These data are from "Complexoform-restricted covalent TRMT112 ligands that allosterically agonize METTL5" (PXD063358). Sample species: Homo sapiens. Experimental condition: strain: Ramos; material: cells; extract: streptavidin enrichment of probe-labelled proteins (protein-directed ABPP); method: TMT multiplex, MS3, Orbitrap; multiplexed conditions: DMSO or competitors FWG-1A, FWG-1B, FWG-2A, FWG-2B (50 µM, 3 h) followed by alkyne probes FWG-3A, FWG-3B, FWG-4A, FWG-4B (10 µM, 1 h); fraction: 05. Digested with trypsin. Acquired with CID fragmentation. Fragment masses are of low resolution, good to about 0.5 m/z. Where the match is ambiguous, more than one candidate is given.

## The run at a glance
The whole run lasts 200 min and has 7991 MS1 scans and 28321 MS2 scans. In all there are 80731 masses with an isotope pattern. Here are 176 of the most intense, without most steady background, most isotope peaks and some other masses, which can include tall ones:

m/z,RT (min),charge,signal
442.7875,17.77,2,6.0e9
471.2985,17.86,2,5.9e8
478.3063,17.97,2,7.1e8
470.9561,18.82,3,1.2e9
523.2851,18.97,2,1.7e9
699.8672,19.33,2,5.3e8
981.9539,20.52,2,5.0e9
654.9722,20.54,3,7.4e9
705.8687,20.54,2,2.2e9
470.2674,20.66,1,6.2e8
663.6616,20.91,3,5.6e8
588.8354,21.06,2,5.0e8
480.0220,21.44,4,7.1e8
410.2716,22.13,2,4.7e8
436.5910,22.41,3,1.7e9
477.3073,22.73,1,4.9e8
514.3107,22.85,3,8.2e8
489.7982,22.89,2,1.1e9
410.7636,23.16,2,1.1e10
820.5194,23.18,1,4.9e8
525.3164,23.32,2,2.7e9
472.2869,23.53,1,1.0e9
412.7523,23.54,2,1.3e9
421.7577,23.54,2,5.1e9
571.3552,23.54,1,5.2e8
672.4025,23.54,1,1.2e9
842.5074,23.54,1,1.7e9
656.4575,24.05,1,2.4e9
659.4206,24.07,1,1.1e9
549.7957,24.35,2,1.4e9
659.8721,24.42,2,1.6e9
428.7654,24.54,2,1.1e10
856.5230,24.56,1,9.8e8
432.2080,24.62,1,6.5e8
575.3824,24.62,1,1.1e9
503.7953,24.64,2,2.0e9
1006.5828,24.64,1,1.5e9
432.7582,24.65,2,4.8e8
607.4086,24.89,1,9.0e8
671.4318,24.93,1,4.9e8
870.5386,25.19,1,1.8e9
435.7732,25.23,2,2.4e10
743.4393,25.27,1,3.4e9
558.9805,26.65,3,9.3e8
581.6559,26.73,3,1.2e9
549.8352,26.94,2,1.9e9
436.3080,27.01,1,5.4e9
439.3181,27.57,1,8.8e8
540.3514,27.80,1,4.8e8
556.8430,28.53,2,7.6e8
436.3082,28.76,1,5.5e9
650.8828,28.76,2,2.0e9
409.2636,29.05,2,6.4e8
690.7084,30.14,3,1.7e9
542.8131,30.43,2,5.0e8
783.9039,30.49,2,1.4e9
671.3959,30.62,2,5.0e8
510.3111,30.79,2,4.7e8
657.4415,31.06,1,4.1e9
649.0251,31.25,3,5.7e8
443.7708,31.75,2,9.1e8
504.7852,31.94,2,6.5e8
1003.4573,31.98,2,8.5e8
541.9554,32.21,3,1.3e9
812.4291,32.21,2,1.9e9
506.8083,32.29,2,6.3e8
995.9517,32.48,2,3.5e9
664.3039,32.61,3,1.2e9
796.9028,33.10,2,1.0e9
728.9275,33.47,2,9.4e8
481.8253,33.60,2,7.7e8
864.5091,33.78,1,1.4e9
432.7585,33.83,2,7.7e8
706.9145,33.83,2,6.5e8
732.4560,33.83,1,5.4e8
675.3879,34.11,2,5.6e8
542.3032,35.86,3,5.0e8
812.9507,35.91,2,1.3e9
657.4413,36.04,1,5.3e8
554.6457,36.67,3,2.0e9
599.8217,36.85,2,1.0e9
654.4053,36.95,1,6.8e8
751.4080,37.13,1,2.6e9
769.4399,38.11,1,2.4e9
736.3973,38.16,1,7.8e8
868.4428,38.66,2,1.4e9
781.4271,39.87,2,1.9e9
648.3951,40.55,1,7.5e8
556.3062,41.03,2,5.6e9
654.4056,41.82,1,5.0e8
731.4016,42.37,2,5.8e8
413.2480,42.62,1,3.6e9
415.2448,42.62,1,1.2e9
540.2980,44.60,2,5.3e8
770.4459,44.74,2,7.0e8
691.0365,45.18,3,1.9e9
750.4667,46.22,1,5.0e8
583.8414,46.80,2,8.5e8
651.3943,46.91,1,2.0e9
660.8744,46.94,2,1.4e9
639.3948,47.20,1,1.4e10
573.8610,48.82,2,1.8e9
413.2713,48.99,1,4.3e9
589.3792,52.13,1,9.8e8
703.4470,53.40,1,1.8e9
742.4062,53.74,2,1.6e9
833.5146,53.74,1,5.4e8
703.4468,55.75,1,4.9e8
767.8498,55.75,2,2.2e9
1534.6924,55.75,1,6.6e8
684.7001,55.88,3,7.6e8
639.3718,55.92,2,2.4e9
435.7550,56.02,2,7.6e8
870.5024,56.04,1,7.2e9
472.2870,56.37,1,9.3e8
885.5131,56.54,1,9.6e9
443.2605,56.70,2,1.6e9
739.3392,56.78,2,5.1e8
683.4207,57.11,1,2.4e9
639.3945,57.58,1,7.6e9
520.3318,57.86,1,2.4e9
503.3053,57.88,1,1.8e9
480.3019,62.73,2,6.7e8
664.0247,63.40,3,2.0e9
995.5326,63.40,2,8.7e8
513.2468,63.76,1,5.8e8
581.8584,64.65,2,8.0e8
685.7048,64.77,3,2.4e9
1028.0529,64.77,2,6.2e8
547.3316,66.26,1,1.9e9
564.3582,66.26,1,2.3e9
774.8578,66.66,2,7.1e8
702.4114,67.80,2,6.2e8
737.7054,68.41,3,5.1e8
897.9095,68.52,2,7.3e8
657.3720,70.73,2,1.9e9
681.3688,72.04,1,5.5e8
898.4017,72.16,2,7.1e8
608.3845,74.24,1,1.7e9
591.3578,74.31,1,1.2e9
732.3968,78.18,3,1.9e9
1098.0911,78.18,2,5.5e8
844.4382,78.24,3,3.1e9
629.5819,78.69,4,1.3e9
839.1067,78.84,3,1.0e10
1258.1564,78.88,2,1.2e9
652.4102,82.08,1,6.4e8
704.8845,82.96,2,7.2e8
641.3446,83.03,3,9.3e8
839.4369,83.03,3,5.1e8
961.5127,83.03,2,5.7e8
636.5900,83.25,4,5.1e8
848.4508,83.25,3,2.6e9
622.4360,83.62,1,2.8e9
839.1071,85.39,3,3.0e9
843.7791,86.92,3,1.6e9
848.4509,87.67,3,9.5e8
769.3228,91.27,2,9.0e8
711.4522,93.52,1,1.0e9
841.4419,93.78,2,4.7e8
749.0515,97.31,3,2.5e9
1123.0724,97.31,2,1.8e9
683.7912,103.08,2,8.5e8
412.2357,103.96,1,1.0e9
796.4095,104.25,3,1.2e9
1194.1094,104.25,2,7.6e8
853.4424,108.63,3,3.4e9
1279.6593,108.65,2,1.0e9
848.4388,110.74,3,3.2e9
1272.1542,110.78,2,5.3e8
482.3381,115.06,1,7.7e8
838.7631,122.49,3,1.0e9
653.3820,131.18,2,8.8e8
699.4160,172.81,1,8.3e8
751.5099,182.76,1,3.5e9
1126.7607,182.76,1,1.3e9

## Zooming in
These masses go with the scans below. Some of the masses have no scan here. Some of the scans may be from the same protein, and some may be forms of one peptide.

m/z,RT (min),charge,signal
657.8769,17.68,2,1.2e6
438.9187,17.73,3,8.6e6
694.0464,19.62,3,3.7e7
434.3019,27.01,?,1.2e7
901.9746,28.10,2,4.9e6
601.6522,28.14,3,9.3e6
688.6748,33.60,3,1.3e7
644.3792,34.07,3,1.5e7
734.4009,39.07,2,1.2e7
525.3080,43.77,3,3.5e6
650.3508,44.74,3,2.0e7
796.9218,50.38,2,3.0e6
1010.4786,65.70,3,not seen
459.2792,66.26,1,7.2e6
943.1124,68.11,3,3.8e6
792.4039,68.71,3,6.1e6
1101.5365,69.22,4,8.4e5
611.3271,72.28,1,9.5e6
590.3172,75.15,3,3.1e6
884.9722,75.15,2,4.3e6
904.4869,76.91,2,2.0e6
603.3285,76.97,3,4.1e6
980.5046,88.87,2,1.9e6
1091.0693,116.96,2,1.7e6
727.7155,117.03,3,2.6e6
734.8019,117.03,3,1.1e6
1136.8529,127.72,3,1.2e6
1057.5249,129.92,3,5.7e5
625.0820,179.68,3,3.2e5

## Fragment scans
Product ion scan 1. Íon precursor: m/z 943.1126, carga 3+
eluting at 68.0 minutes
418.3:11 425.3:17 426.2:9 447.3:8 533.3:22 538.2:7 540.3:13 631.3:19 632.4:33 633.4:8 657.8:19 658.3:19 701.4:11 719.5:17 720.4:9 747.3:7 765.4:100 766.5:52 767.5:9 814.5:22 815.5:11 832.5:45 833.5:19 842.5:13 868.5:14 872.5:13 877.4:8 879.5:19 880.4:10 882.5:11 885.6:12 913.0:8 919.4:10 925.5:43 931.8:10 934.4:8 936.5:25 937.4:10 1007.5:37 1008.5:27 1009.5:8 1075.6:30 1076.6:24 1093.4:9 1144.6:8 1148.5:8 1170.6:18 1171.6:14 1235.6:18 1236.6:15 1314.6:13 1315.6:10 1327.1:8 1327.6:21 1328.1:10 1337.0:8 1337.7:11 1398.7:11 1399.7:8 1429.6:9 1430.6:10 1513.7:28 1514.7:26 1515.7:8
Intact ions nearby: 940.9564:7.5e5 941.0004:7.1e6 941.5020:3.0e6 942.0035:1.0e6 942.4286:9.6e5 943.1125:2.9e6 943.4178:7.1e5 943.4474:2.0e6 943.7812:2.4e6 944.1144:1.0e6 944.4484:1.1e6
Annotation:
* 425.3 = y3
* 540.3 = y4
* 765.4 = y6
* 879.5 = y7
* 936.5 = y8
* 1007.5 = y9
* 1170.6 = y10
* 1314.6 = y12
* 657.8 = y12^2+
* 1429.6 = y13
* 1148.5 = y20^2+
* 418.3 = b1
* 533.3 = b2
* 632.4 = b3
* 719.5 = b4
* 832.5 = b5
* 1075.6 = b7
* 538.2 = b7^2+
* 1235.6 = b8
* 1398.7 = b9
* 1513.7 = b10
* 1144.6 = b18^2+
* 1327.6 = b21^2+
* 747.3 = y6-H2O
* 919.4 = y8-NH3
* 701.4 = b4-H2O
* 814.5 = b5-H2O
* 633.4 = b3 iso1
* 720.4 = b4 iso1
* 766.5 = y6 iso1
* 815.5 = b5-H2O iso1
* 833.5 = b5 iso1
* 880.4 = y7 iso1
* 937.4 = y8 iso1
* 1008.5 = y9 iso1
* 1076.6 = b7 iso1
* 1171.6 = y10 iso1
* 1236.6 = b8 iso1
* 1315.6 = y12 iso1
* 1399.7 = b9 iso1
* 1514.7 = b10 iso1
First choice: (+304.21)-IDVSINEC(+57.02)YDGSYAGNPQDIHR, very high, 99%
Protein: Polycomb protein SUZ12 (SUZ12, Q15022)

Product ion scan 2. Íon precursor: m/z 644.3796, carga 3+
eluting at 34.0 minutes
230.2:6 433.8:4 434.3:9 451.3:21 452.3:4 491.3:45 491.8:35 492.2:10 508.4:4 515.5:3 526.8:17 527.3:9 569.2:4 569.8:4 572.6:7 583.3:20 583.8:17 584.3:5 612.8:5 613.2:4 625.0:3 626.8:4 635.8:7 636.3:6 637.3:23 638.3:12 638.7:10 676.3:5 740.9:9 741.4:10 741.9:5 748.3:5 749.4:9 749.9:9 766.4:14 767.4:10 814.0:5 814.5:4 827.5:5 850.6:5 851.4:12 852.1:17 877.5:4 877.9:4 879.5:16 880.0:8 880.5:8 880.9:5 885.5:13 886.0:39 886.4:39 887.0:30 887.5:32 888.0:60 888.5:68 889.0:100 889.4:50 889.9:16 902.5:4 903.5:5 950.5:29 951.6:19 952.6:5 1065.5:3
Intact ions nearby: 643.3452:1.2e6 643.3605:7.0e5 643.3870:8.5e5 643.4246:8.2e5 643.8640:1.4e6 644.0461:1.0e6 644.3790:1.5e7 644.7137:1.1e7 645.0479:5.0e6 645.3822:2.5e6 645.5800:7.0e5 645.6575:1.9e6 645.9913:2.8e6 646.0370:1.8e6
Annotation:
* 451.3 = y1
* 637.3 = y3
* 766.4 = y4
* 879.5 = y5
* 950.5 = y6
* 1065.5 = y7
* 749.9 = y8^2+
* 433.8 = b2^2+
* 491.3 = b3^2+
* 526.8 = b4^2+
* 583.3 = b5^2+
* 676.3 = b7^2+
* 741.4 = b8^2+
* 452.3 = y1 iso1
* 638.3 = y3 iso1
* 951.6 = y6 iso1
First choice: (+304.21)-EK(+304.21)DALEGEK(+304.21), very high, 99%
Protein: Structural maintenance of chromosomes protein 4 (SMC4, Q9NTJ3)

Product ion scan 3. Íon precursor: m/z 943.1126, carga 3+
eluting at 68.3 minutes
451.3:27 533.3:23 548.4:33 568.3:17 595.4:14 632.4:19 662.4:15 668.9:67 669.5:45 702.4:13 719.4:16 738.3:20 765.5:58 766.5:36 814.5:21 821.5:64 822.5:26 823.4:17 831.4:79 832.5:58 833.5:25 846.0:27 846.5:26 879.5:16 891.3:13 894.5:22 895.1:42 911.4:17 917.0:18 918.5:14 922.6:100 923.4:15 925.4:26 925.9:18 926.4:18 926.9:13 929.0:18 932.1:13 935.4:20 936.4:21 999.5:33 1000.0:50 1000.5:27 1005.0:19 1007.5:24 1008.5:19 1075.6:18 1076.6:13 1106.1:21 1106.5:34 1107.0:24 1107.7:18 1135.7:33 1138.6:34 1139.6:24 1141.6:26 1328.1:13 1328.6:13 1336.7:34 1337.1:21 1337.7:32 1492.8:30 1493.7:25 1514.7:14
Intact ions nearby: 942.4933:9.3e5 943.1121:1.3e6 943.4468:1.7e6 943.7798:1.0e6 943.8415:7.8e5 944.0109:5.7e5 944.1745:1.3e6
The same precursor as scan 1 and at about the same time. The peaks in common include that scan's b2, b3, b4, b7, y6, y7, y8 and y9.
Annotation:
* 765.5 = y6
* 879.5 = y7
* 936.4 = y8
* 1007.5 = y9
* 533.3 = b2
* 632.4 = b3
* 719.4 = b4
* 1075.6 = b7
* 911.4 = b13^2+
* 814.5 = b5-H2O
* 1135.7 = b18-H2O^2+
* 918.5 = y8-H2O or a6
* 766.5 = y6 iso1
* 1008.5 = y9 iso1
* 1076.6 = b7 iso1
First choice: (+304.21)-IDVSINEC(+57.02)YDGSYAGNPQDIHR, high, 90%
Protein: Polycomb protein SUZ12 (SUZ12, Q15022)

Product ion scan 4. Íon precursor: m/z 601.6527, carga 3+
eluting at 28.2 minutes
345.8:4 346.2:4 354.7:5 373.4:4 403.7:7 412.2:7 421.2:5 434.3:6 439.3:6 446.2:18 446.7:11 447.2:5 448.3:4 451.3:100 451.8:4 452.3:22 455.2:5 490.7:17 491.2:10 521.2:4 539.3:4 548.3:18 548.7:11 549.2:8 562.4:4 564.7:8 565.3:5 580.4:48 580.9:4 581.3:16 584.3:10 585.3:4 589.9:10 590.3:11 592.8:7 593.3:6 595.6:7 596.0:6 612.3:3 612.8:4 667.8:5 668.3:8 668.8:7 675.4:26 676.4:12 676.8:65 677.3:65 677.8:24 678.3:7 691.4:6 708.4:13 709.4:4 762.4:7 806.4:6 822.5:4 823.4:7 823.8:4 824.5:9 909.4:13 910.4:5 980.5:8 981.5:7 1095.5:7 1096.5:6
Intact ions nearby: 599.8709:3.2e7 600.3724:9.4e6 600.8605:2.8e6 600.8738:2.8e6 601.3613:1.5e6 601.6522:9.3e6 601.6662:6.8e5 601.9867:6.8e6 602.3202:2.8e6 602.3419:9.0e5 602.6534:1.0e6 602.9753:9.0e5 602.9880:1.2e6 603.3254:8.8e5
Annotation:
* 451.3 = y1
* 580.4 = y2
* 708.4 = y3
* 823.4 = y4
* 412.2 = y4^2+
* 521.2 = y6^2+
* 564.7 = y7^2+
* 675.4 = b3
* 762.4 = b4
* 909.4 = b5
* 455.2 = b5^2+
* 980.5 = b6
* 490.7 = b6^2+
* 1095.5 = b7
* 548.3 = b7^2+
* 612.3 = b8^2+
* 676.8 = b9^2+
* 562.4 = y2-H2O
* 691.4 = y3-NH3
* 806.4 = y4-NH3
* 446.2 = b5-H2O^2+
* 676.4 = b3 iso1
* 709.4 = y3 iso1
* 910.4 = b5 iso1
First choice: (+304.21)-ELQSM(+15.99)ADQEK(+304.21), very high, 99%
Protein: Pyrroline-5-carboxylate reductase 2 (PYCR2, Q96C36)

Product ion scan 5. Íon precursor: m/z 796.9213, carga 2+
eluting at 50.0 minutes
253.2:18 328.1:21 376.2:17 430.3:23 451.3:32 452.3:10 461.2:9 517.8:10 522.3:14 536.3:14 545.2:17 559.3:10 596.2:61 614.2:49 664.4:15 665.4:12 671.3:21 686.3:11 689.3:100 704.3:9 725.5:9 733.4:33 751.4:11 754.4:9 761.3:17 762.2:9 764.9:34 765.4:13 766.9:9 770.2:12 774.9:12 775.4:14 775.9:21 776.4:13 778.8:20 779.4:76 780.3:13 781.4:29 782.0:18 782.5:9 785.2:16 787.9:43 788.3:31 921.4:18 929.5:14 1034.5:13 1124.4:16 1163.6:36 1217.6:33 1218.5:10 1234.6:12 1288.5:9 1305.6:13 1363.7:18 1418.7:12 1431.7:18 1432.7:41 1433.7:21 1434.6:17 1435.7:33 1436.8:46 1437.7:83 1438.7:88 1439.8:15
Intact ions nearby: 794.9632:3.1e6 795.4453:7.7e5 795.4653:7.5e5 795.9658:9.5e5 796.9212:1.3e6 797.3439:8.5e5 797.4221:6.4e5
Annotation:
* 430.3 = y4
* 559.3 = y5
* 929.5 = y8
* 1217.6 = y10
* 376.2 = b1
* 536.3 = b2
* 664.4 = b3
* 921.4 = b5
* 1034.5 = b6
* 1163.6 = b7
* 1234.6 = b8
* 1305.6 = b9
* 1418.7 = b10
* 775.4 = b4-H2O
* 1288.5 = b9-NH3
* 765.4 = a4
* 787.9 = parent-H2O^2+
* 1218.5 = y10 iso1
First choice: (+304.21)-AC(+57.02)QEQIEAALR, very high, 99%
Protein: G1/S-specific cyclin-D3 (CCND3, P30281)

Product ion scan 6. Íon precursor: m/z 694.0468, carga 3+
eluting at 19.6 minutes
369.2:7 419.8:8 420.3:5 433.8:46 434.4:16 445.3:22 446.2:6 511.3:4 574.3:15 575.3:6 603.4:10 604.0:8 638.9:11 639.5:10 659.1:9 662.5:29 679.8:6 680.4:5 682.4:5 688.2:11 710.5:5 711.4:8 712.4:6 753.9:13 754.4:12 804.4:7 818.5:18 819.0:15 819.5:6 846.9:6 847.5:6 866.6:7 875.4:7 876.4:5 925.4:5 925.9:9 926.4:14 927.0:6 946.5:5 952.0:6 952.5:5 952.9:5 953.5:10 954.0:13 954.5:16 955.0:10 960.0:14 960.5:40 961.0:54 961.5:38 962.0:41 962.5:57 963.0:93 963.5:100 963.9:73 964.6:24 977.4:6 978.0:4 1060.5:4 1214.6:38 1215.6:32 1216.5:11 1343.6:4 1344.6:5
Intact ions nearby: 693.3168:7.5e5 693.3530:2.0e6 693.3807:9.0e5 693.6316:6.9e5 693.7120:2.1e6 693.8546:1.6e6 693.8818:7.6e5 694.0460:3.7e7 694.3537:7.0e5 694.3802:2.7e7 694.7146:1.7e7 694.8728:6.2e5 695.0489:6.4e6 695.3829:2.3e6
Annotation:
* 445.3 = y4
* 574.3 = y5
* 804.4 = y7
* 875.4 = y8
* 946.5 = y9
* 1060.5 = y11
* 1214.6 = y13
* 1343.6 = y14
* 369.2 = b1^2+
* 866.6 = b2
* 433.8 = b2^2+
* 603.4 = b7^2+
* 638.9 = b8^2+
* 753.9 = b10^2+
* 818.5 = b11^2+
* 846.9 = b12^2+
* 954.0 = b14^2+
* 680.4 = b9-H2O^2+
* 688.2 = parent-H2O^3+
* 446.2 = y4 iso1
* 575.3 = y5 iso1
* 1215.6 = y13 iso1
First choice: (+304.21)-K(+304.21)EPGGGAATEEGVNR, very high, 99%
Protein: Serine/threonine-protein kinase greatwall (MASTL, Q96GX5)

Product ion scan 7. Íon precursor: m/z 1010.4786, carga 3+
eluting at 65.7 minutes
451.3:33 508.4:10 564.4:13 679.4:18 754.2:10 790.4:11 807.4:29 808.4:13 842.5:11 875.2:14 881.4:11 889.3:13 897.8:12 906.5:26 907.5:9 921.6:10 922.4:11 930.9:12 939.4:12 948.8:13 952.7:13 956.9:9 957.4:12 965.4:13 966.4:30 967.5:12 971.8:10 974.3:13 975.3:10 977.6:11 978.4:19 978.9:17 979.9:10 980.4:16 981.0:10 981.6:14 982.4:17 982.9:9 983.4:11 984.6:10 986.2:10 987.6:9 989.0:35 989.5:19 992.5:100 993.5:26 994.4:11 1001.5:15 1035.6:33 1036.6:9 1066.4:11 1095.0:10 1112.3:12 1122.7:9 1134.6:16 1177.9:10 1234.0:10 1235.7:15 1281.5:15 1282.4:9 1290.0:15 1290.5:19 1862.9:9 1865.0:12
Annotation:
* 451.3 = y1
* 564.4 = y2
* 679.4 = y3
* 807.4 = y4
* 906.5 = y5
* 1035.6 = y6
* 1134.6 = y7
* 1235.7 = y8
* 875.2 = y13^2+
* 1862.9 = y14
* 982.4 = y15^2+
* 1066.4 = b8
* 1281.5 = b10
* 897.8 = b15^2+
* 948.8 = b16^2+
* 1112.3 = b19^2+
* 1234.0 = b21^2+
* 1290.5 = b22^2+
* 790.4 = y4-NH3
* 939.4 = b16-H2O^2+
* 989.0 = b17-H2O^2+
* 808.4 = y4 iso1
* 907.5 = y5 iso1
* 1036.6 = y6 iso1
* 1282.4 = b10 iso1
First choice: HNEM(+15.99)TNC(+57.02)YTNQNTGLTVEVQDLK(+304.21), very high, 98%
Protein: Serine/threonine-protein kinase greatwall (MASTL, Q96GX5)

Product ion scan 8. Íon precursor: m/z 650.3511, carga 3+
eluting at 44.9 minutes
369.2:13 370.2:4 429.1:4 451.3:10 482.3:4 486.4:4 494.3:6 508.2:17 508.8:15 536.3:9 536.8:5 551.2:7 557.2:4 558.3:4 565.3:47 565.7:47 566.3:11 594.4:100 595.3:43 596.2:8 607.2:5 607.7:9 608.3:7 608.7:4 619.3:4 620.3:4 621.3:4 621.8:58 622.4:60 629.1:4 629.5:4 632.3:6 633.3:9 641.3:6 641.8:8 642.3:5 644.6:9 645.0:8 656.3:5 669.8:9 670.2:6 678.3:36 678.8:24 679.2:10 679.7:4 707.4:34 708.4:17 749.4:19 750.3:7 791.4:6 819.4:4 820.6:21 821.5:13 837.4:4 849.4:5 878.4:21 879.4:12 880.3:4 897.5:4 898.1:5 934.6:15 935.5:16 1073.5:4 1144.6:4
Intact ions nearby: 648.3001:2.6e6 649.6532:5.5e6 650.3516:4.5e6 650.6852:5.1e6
Annotation:
* 369.2 = y3
* 594.4 = y5
* 707.4 = y6
* 820.6 = y7
* 934.6 = y8
* 536.3 = y9^2+
* 749.4 = b4
* 878.4 = b5
* 508.2 = b6^2+
* 565.3 = b7^2+
* 621.8 = b8^2+
* 678.3 = b9^2+
* 644.6 = parent-H2O^3+
* 370.2 = y3 iso1
* 595.3 = y5 iso1
* 708.4 = y6 iso1
* 750.3 = b4 iso1
* 821.5 = y7 iso1
* 879.4 = b5 iso1
First choice: (+304.21)-EVSEEHNLLPQPPR, very high, 99%
Protein: DNA polymerase delta subunit 2 (POLD2, P49005)

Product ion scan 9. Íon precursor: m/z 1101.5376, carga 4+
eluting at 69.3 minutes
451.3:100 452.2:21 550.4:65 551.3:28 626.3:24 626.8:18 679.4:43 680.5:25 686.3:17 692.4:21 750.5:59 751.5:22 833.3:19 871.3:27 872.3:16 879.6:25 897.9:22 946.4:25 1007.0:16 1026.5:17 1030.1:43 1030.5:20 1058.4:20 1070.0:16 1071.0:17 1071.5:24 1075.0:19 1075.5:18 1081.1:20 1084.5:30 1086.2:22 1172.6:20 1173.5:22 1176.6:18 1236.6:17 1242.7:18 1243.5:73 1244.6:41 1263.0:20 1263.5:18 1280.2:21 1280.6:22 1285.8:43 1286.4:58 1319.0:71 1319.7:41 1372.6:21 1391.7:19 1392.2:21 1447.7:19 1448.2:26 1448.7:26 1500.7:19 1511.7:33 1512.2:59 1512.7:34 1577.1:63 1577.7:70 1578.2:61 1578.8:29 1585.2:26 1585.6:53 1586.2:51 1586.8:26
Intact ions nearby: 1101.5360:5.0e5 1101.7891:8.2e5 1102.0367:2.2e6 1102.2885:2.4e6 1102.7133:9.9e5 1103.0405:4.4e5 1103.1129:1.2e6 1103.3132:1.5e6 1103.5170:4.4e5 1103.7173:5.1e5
Annotation:
* 451.3 = y1
* 550.4 = y2
* 679.4 = y3
* 750.5 = y4
* 879.6 = y5
* 1026.5 = y6
* 626.3 = y8^2+
* 1392.2 = y32^3+
* 871.3 = b7
* 1172.6 = b10
* 1243.5 = b11
* 686.3 = b12^2+
* 1071.0 = b18^2+
* 1263.0 = b21^2+
* 1511.7 = b25^2+
* 1577.1 = b26^2+
* 452.2 = y1 iso1
* 551.3 = y2 iso1
* 680.5 = y3 iso1
* 751.5 = y4 iso1
* 872.3 = b7 iso1
* 1244.6 = b11 iso1
First choice: TQHEEFVTSLAQQQQQQQQQQQQLQMPQM(+15.99)EAEVK(+304.21), high, 90%
Protein: Calcium homeostasis endoplasmic reticulum protein (CHERP, Q8IWX8)

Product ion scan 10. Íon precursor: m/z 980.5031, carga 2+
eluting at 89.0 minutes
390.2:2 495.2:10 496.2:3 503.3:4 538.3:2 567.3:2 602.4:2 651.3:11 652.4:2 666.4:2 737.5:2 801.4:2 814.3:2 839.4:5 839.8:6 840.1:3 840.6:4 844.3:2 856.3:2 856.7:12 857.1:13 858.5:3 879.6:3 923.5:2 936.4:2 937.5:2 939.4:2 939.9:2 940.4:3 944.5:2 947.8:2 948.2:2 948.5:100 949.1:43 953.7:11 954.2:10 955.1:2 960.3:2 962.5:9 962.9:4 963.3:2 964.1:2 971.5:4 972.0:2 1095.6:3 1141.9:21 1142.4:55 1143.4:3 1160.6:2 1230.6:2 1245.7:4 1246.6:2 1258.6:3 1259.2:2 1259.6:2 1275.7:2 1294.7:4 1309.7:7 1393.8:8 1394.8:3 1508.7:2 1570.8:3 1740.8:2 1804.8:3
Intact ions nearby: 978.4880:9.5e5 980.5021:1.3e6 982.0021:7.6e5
Annotation:
* 538.3 = y4
* 651.3 = y5
* 879.6 = y7
* 1095.6 = y9
* 1294.7 = y11
* 1393.8 = y12
* 1508.7 = y13
* 567.3 = b2
* 666.4 = b3
* 1309.7 = b9
* 971.5 = parent-H2O^2+
* 652.4 = y5 iso1
First choice: (+304.21)-M(+15.99)DVAQSELDIYLSR, high, 90%
Protein: Structural maintenance of chromosomes protein 4 (SMC4, Q9NTJ3)

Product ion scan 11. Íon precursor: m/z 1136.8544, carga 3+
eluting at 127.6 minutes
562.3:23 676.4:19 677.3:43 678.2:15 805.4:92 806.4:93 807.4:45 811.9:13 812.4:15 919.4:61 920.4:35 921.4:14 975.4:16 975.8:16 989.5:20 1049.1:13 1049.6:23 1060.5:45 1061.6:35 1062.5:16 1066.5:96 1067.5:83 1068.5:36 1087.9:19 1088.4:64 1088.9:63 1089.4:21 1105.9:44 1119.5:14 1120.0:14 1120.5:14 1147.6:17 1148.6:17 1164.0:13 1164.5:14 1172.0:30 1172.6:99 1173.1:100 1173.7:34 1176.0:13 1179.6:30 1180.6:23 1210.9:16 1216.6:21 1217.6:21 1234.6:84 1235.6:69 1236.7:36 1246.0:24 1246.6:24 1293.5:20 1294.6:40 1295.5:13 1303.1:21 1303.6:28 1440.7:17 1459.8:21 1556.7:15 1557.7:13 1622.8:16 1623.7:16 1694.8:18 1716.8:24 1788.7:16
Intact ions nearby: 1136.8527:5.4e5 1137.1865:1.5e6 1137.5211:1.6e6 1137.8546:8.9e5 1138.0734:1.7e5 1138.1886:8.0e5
Annotation:
* 562.3 = y5
* 677.3 = y6
* 806.4 = y7
* 919.4 = y8
* 1066.5 = y9
* 1179.6 = y10
* 1293.5 = y11
* 1440.7 = y12
* 975.4 = y16^2+
* 1088.4 = y18^2+
* 1210.9 = y21^2+
* 1303.1 = y23^2+
* 676.4 = b3
* 805.4 = b4
* 989.5 = b6
* 1060.5 = b7
* 1147.6 = b8
* 1234.6 = b9
* 1459.8 = b11
* 1622.8 = b12
* 811.9 = b12^2+
* 1172.0 = b18^2+
* 1216.6 = b9-H2O
* 678.2 = y6 iso1
* 807.4 = y7 iso1
* 920.4 = y8 iso1
* 1061.6 = b7 iso1
* 1180.6 = y10 iso1
* 1235.6 = b9 iso1
* 1623.7 = b12 iso1
First choice: (+304.21)-LEEEPSASSPQYAC(+57.02)DFNLFLEDSADNR, very high, 99%
Protein: DNA excision repair protein ERCC-6-like (ERCC6L, Q2NKX8)

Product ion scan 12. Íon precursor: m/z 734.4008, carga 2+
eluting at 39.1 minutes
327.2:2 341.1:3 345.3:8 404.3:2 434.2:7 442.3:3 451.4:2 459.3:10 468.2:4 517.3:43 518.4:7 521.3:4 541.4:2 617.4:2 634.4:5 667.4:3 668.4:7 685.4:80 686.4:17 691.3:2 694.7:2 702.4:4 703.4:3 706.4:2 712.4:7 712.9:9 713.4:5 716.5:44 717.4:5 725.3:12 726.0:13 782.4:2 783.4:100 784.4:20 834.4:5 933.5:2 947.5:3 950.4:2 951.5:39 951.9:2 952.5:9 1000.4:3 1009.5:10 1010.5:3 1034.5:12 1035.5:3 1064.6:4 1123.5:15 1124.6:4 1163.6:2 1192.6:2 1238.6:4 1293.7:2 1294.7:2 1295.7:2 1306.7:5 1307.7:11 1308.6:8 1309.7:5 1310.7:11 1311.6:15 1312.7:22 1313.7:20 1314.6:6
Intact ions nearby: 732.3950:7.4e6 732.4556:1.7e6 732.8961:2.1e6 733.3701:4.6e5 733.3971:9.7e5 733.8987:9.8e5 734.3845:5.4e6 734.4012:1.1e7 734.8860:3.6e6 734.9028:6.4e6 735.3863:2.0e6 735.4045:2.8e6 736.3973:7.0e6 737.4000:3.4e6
Annotation:
* 404.3 = y3
* 517.3 = y4
* 834.4 = y7
* 947.5 = y8
* 1034.5 = y9
* 434.2 = b1
* 521.3 = b2
* 634.4 = b3
* 951.5 = b6
* 1064.6 = b7
* 1192.6 = b8
* 1293.7 = b9
* 933.5 = b6-H2O
* 725.3 = parent-H2O^2+
* 518.4 = y4 iso1
* 1035.5 = y9 iso1
First choice: (+304.21)-ESLTTDLQTR, very high, 99%
Protein: Polycomb protein SUZ12 (SUZ12, Q15022)

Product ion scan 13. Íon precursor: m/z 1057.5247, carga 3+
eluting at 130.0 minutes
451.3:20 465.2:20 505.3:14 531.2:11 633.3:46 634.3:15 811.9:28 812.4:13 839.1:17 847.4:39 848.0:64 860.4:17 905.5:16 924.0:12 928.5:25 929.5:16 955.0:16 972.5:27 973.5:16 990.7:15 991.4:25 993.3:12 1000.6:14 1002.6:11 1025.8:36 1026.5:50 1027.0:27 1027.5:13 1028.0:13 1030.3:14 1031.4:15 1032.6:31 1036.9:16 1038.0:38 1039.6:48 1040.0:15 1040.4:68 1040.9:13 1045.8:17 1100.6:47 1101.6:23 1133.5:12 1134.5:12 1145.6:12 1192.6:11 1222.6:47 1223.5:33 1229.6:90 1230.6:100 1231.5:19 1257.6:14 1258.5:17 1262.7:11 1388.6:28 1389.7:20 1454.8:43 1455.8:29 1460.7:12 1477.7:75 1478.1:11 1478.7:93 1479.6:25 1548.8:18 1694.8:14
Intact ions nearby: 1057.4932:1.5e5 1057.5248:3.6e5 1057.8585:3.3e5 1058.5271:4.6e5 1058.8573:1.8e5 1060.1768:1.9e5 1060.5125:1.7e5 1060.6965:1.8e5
Annotation:
* 1222.6 = y13
* 1477.7 = y16
* 1548.8 = y17
* 505.3 = b2
* 633.3 = b3
* 972.5 = b6
* 1100.6 = b7
* 1229.6 = b8
* 1454.8 = b10
* 531.2 = y6-H2O
* 634.3 = b3 iso1
* 973.5 = b6 iso1
* 1101.6 = b7 iso1
* 1223.5 = y13 iso1
* 1455.8 = b10 iso1
First choice: (+304.21)-EAQPELQEPQPAAPGTPGGFSEVMGSALA, high, 90%
Protein: tRNA-dihydrouridine(16/17) synthase [NAD(P)(+)]-like (DUS1L, Q6P1R4)

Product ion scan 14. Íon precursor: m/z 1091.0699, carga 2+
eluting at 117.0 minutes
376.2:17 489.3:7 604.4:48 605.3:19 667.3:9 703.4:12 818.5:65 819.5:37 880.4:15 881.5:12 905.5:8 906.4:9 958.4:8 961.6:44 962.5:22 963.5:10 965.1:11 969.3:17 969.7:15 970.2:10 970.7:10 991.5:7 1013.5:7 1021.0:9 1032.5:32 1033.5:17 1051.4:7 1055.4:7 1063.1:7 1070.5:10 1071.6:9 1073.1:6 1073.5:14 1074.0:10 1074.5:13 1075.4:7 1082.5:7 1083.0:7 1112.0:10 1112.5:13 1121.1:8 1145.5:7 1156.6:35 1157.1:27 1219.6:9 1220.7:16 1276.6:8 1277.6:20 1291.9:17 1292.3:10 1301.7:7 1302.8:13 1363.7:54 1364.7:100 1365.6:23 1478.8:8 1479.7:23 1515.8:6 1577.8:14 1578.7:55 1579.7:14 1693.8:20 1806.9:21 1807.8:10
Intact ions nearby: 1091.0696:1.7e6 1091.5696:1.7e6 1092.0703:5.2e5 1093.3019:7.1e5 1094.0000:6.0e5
Annotation:
* 667.3 = y5
* 880.4 = y7
* 1219.6 = y10
* 1276.6 = y11
* 1363.7 = y12
* 1478.8 = y13
* 1577.8 = y14
* 376.2 = b1
* 489.3 = b2
* 604.4 = b3
* 703.4 = b4
* 818.5 = b5
* 905.5 = b6
* 962.5 = b7
* 1301.7 = b10
* 1806.9 = b14
* 991.5 = y8-H2O
* 605.3 = b3 iso1
* 819.5 = b5 iso1
* 963.5 = b7 iso1
* 1807.8 = b14 iso1
First choice: (+304.21)-ALDVDSGPLENVYESIR, very high, 99%
Protein: Lck-interacting transmembrane adapter 1 (LIME1, Q9H400)

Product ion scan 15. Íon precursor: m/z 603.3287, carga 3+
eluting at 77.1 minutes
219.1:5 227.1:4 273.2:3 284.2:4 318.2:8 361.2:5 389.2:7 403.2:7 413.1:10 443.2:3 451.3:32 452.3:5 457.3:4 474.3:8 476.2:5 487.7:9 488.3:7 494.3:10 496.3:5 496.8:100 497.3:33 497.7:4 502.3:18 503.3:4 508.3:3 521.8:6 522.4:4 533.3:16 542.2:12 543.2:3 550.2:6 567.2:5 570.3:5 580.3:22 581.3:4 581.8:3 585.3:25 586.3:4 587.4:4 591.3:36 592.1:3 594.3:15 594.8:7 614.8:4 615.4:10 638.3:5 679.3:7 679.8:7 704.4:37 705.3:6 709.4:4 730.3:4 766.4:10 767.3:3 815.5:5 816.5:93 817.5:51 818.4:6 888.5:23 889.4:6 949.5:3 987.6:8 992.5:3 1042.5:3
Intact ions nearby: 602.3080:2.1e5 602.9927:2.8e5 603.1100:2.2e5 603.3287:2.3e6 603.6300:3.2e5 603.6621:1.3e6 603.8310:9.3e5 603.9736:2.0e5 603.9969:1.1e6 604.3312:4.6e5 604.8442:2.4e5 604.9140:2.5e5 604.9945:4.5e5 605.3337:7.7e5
Annotation:
* 451.3 = y1
* 580.3 = y2
* 709.4 = y3
* 766.4 = y4
* 992.5 = y6
* 496.8 = y6^2+
* 638.3 = y8^2+
* 533.3 = b2
* 816.5 = b4
* 457.3 = b5^2+
* 1042.5 = b6
* 521.8 = b6^2+
* 550.2 = b7^2+
* 614.8 = b8^2+
* 679.3 = b9^2+
* 487.7 = y6-H2O^2+
* 452.3 = y1 iso1
* 581.3 = y2 iso1
* 767.3 = y4 iso1
* 817.5 = b4 iso1
First choice: (+304.21)-DIPWPEGEEK(+304.21), very high, 99%
Protein: Serine/threonine-protein kinase greatwall (MASTL, Q96GX5)

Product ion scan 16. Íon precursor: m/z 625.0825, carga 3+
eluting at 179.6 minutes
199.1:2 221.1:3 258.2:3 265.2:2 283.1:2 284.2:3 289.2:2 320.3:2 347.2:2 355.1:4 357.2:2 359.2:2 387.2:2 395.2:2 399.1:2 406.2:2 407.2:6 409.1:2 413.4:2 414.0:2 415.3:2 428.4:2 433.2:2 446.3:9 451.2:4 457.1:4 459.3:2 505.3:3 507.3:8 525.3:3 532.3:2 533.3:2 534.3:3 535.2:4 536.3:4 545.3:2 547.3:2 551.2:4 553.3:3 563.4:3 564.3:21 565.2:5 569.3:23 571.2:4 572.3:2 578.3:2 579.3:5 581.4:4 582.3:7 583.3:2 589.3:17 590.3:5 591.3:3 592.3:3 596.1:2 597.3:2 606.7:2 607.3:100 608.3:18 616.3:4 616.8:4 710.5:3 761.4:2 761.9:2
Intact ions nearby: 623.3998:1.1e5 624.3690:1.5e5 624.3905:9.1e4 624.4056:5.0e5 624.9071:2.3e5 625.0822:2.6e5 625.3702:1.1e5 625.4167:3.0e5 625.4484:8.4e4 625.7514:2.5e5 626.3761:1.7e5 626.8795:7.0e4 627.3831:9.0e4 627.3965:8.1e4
Annotation: nothing assigned
First choice: none found

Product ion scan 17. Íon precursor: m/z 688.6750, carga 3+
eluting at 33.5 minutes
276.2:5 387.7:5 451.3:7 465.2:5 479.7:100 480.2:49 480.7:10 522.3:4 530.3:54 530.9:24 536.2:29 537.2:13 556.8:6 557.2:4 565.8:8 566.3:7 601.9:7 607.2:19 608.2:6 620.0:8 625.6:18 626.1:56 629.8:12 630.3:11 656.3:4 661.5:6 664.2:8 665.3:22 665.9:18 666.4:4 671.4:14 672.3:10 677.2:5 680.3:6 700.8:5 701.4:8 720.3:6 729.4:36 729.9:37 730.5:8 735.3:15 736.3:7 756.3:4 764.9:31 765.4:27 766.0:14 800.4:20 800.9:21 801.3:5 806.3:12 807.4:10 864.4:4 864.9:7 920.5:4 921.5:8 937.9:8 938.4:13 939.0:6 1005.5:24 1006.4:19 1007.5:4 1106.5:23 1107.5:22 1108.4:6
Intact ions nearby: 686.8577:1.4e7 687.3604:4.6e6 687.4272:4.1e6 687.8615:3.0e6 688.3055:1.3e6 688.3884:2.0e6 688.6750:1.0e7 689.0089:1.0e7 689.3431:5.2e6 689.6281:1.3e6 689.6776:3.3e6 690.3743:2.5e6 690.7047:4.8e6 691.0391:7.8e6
Annotation:
* 451.3 = y1
* 522.3 = y2
* 387.7 = y4^2+
* 479.7 = y6^2+
* 530.3 = y7^2+
* 565.8 = y8^2+
* 629.8 = y9^2+
* 665.3 = y10^2+
* 701.4 = y11^2+
* 729.4 = y12^2+
* 764.9 = y13^2+
* 800.9 = y14^2+
* 864.4 = y15^2+
* 938.4 = y16^2+
* 626.1 = y16^3+
* 465.2 = b3
* 536.2 = b4
* 607.2 = b5
* 664.2 = b6
* 735.3 = b7
* 806.3 = b8
* 1005.5 = b10
* 1106.5 = b11
* 556.8 = y8-H2O^2+
* 656.3 = y10-H2O^2+
* 537.2 = b4 iso1
* 608.2 = b5 iso1
* 736.3 = b7 iso1
* 1006.4 = b10 iso1
First choice: (+42.01)-M(+15.99)FQAAGAAQATPSHDAK(+304.21), very high, 99%
Protein: LIM domain-containing protein 2 (LIMD2, Q9BT23)

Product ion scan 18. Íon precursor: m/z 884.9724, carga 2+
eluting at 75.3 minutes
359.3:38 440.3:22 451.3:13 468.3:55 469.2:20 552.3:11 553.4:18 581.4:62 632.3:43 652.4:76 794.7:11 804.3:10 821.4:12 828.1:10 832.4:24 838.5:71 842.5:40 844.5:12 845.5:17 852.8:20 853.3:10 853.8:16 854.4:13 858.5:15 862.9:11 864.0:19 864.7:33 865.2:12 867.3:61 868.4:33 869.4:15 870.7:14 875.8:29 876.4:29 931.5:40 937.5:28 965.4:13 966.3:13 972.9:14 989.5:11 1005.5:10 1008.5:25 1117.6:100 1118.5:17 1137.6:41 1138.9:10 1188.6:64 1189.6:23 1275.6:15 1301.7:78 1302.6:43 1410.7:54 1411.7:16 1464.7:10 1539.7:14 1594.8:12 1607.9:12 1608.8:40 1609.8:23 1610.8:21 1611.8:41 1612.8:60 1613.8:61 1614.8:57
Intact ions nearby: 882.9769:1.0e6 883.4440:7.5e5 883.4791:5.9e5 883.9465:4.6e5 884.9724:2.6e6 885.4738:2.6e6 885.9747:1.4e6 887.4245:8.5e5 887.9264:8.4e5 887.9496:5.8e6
Annotation:
* 359.3 = y3
* 632.3 = y6
* 832.4 = y8
* 931.5 = y9
* 1117.6 = y11
* 1188.6 = y12
* 1301.7 = y13
* 468.3 = b1
* 581.4 = b2
* 652.4 = b3
* 838.5 = b5
* 937.5 = b6
* 1008.5 = b7
* 1137.6 = b8
* 1410.7 = b11
* 1594.8 = b13
* 821.4 = b5-NH3
* 440.3 = a1
* 553.4 = a2
* 875.8 = parent-H2O^2+
* 469.2 = b1 iso1
* 1118.5 = y11 iso1
* 1189.6 = y12 iso1
* 1302.6 = y13 iso1
* 1411.7 = b11 iso1
First choice: (+304.21)-YLAGEVAESADIAR, very high, 99%
Protein: SAC3 domain-containing protein 1 (SAC3D1, A6NKF1)

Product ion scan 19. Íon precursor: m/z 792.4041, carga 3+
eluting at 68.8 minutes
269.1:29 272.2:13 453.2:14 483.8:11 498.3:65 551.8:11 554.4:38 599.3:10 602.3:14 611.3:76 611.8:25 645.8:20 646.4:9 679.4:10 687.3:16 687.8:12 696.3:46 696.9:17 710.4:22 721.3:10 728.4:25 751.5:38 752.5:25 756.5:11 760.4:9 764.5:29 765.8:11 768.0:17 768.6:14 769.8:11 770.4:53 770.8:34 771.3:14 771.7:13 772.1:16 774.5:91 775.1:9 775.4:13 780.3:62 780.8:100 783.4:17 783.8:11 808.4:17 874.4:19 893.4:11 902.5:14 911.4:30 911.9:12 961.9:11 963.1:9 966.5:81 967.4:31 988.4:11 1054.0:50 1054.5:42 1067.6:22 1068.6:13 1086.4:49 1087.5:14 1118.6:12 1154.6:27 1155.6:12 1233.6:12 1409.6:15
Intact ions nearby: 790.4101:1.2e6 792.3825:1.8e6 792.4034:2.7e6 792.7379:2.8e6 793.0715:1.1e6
Annotation:
* 269.1 = y2
* 453.2 = y4
* 554.4 = y5
* 966.5 = y9
* 483.8 = y9^2+
* 1067.6 = y10
* 1154.6 = y11
* 751.5 = b5
* 808.4 = b6
* 611.3 = b10^2+
* 1409.6 = b12
* 911.4 = b16^2+
* 961.9 = b17^2+
* 1054.0 = b19^2+
* 602.3 = b10-H2O^2+
* 645.8 = b11-H2O^2+
* 696.3 = b12-H2O^2+
* 902.5 = b16-H2O^2+
* 988.4 = b18-H2O^2+
* 967.4 = y9 iso1
* 1068.6 = y10 iso1
* 1155.6 = y11 iso1
First choice: (+304.21)-GSSSQGPSQTSTPTDVTAIHL, high, 90%
Protein: G1/S-specific cyclin-D3 (CCND3, P30281)

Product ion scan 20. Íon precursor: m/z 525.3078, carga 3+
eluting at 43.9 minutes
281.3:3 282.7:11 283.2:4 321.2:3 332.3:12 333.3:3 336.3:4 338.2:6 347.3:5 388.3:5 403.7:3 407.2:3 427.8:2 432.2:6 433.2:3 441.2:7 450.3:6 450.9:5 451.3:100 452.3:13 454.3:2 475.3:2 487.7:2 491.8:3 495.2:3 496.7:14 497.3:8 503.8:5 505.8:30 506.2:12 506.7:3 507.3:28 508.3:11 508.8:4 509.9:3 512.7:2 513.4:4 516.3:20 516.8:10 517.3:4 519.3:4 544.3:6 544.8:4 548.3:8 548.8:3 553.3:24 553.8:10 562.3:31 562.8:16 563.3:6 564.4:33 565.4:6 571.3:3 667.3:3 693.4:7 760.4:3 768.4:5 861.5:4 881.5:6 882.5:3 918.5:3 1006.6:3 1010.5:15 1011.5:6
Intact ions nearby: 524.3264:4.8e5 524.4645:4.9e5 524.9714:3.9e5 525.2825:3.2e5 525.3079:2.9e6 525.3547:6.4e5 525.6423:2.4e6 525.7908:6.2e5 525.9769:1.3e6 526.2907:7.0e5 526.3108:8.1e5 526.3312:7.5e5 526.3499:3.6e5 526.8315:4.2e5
Annotation:
* 451.3 = y1
* 564.4 = y2
* 282.7 = y2^2+
* 693.4 = y3
* 454.3 = y5^2+
* 503.8 = y6^2+
* 338.2 = b3
* 667.3 = b6
* 768.4 = b7
* 881.5 = b8
* 441.2 = b8^2+
* 1010.5 = b9
* 505.8 = b9^2+
* 562.3 = b10^2+
* 496.7 = b9-H2O^2+
* 553.3 = b10-H2O^2+
* 452.3 = y1 iso1
* 565.4 = y2 iso1
* 882.5 = b8 iso1
* 1011.5 = b9 iso1
First choice: LSHETVTIELK(+304.21), moderate, 65% or (+304.21)-EYGNLELK(+304.21), very low, 35%
More than one sequence is compatible with the scan.
Protein: Small nuclear ribonucleoprotein Sm D1 (SNRPD1, P62314), if the peptide is right

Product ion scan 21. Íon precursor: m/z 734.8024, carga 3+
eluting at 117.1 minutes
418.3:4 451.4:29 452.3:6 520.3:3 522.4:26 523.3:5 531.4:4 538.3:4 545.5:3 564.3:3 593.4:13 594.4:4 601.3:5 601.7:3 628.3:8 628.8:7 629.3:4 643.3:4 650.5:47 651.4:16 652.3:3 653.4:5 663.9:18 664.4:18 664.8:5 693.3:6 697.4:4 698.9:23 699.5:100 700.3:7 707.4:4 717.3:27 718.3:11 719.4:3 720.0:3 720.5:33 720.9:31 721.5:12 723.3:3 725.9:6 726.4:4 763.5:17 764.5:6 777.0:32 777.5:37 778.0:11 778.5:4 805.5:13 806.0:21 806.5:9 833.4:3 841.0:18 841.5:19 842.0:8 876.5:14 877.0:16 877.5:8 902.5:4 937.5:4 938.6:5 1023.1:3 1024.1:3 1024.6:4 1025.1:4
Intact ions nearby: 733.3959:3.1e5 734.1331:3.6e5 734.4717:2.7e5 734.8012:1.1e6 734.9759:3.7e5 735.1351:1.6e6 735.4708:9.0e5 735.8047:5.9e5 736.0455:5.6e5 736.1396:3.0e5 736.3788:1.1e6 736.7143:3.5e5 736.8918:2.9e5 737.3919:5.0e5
Annotation:
* 451.4 = y1
* 522.4 = y2
* 593.4 = y3
* 650.5 = y4
* 763.5 = y5
* 538.3 = y8^2+
* 564.3 = b8^2+
* 664.4 = b10^2+
* 720.5 = b11^2+
* 777.5 = b12^2+
* 805.5 = b13^2+
* 841.5 = b14^2+
* 877.0 = b15^2+
* 452.3 = y1 iso1
* 523.3 = y2 iso1
* 594.4 = y3 iso1
* 651.4 = y4 iso1
* 764.5 = y5 iso1
First choice: (+304.21)-RLAIQLGAQALLGAAK(+304.21), very high, 99%
Protein: Pyrroline-5-carboxylate reductase 2 (PYCR2, Q96C36)

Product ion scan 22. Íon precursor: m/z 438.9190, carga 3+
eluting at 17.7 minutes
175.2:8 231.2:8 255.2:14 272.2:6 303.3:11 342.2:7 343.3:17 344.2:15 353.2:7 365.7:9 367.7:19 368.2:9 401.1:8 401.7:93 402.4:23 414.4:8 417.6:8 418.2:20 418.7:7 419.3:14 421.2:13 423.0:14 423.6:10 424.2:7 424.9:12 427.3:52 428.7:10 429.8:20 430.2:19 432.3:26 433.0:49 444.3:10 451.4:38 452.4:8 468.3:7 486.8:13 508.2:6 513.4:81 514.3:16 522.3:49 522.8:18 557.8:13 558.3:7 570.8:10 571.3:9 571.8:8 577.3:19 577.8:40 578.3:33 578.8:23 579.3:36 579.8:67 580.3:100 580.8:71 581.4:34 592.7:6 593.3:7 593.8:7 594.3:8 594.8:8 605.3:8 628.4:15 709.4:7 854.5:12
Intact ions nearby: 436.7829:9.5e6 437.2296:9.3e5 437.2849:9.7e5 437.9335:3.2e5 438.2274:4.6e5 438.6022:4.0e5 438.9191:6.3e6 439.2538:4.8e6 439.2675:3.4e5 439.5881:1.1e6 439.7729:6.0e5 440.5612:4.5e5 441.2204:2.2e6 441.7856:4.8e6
Annotation:
* 175.2 = y1
* 272.2 = y2
* 343.3 = y3
* 513.4 = y5
* 628.4 = y6
* 854.5 = y8
* 231.2 = b1^2+
* 558.3 = b2
* 401.7 = b4^2+
* 486.8 = b6^2+
* 522.3 = b7^2+
* 570.8 = b8^2+
* 255.2 = y2-NH3
* 433.0 = parent-H2O^3+
* 514.3 = y5 iso1
First choice: (+304.21)-RPEDAVAPR, very high, 98%
Protein: Lck-interacting transmembrane adapter 1 (LIME1, Q9H400)

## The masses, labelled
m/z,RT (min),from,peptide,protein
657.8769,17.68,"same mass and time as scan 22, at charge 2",(+304.21)-RPEDAVAPR,LIME1
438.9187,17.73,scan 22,(+304.21)-RPEDAVAPR,LIME1
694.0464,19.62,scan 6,(+304.21)-K(+304.21)EPGGGAATEEGVNR,MASTL
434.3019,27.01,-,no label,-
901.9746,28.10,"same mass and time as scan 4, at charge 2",(+304.21)-ELQSM(+15.99)ADQEK(+304.21),PYCR2
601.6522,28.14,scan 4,(+304.21)-ELQSM(+15.99)ADQEK(+304.21),PYCR2
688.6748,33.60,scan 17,(+42.01)-M(+15.99)FQAAGAAQATPSHDAK(+304.21),LIMD2
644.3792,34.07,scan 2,(+304.21)-EK(+304.21)DALEGEK(+304.21),SMC4
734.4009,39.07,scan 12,(+304.21)-ESLTTDLQTR,SUZ12
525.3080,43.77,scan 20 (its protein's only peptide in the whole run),LSHETVTIELK(+304.21) (uncertain),"SNRPD1, if the peptide is right (rests on one peptide)"
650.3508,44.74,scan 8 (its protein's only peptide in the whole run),(+304.21)-EVSEEHNLLPQPPR,POLD2 (rests on one peptide)
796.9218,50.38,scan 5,(+304.21)-AC(+57.02)QEQIEAALR,CCND3
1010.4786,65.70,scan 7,HNEM(+15.99)TNC(+57.02)YTNQNTGLTVEVQDLK(+304.21),MASTL
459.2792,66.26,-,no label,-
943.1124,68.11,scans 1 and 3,(+304.21)-IDVSINEC(+57.02)YDGSYAGNPQDIHR,SUZ12
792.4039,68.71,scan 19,(+304.21)-GSSSQGPSQTSTPTDVTAIHL,CCND3
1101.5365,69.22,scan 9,TQHEEFVTSLAQQQQQQQQQQQQLQMPQM(+15.99)EAEVK(+304.21),CHERP
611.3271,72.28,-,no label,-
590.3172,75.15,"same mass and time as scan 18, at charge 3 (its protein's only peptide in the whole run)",(+304.21)-YLAGEVAESADIAR,SAC3D1 (rests on one peptide)
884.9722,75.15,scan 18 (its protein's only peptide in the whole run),(+304.21)-YLAGEVAESADIAR,SAC3D1 (rests on one peptide)
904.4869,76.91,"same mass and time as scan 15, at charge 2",(+304.21)-DIPWPEGEEK(+304.21),MASTL
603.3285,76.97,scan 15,(+304.21)-DIPWPEGEEK(+304.21),MASTL
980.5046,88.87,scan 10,(+304.21)-M(+15.99)DVAQSELDIYLSR,SMC4
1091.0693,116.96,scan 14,(+304.21)-ALDVDSGPLENVYESIR,LIME1
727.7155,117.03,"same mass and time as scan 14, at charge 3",(+304.21)-ALDVDSGPLENVYESIR,LIME1
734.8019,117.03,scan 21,(+304.21)-RLAIQLGAQALLGAAK(+304.21),PYCR2
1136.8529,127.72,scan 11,(+304.21)-LEEEPSASSPQYAC(+57.02)DFNLFLEDSADNR,ERCC6L
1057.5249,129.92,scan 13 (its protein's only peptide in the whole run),(+304.21)-EAQPELQEPQPAAPGTPGGFSEVMGSALA,DUS1L (rests on one peptide)
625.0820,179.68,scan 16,no label,-

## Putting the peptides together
- Scans 1, 3 and 12: 2 peptides of Polycomb protein SUZ12 (SUZ12, Q15022). These scans cover residues 404-413 and 487-508 of its 739 residues.
- Scans 2 and 10: 2 peptides of Structural maintenance of chromosomes protein 4 (SMC4, Q9NTJ3). These scans cover residues 294-302 and 499-512 of its 1288 residues.
- Scans 4 and 21: 2 peptides of Pyrroline-5-carboxylate reductase 2 (PYCR2, Q96C36). These scans cover residues 200-215 and 267-276 of its 320 residues.
- Scans 5 and 19: 2 peptides of G1/S-specific cyclin-D3 (CCND3, P30281). These scans cover residues 242-252 and 272-292 of its 292 residues.
- Scans 6, 7 and 15: 3 peptides of Serine/threonine-protein kinase greatwall (MASTL, Q96GX5). These scans cover residues 9-23, 470-492 and 794-803 of its 879 residues.
- Scans 14 and 22: 2 peptides of Lck-interacting transmembrane adapter 1 (LIME1, Q9H400). These scans cover residues 33-41 and 242-258 of its 295 residues.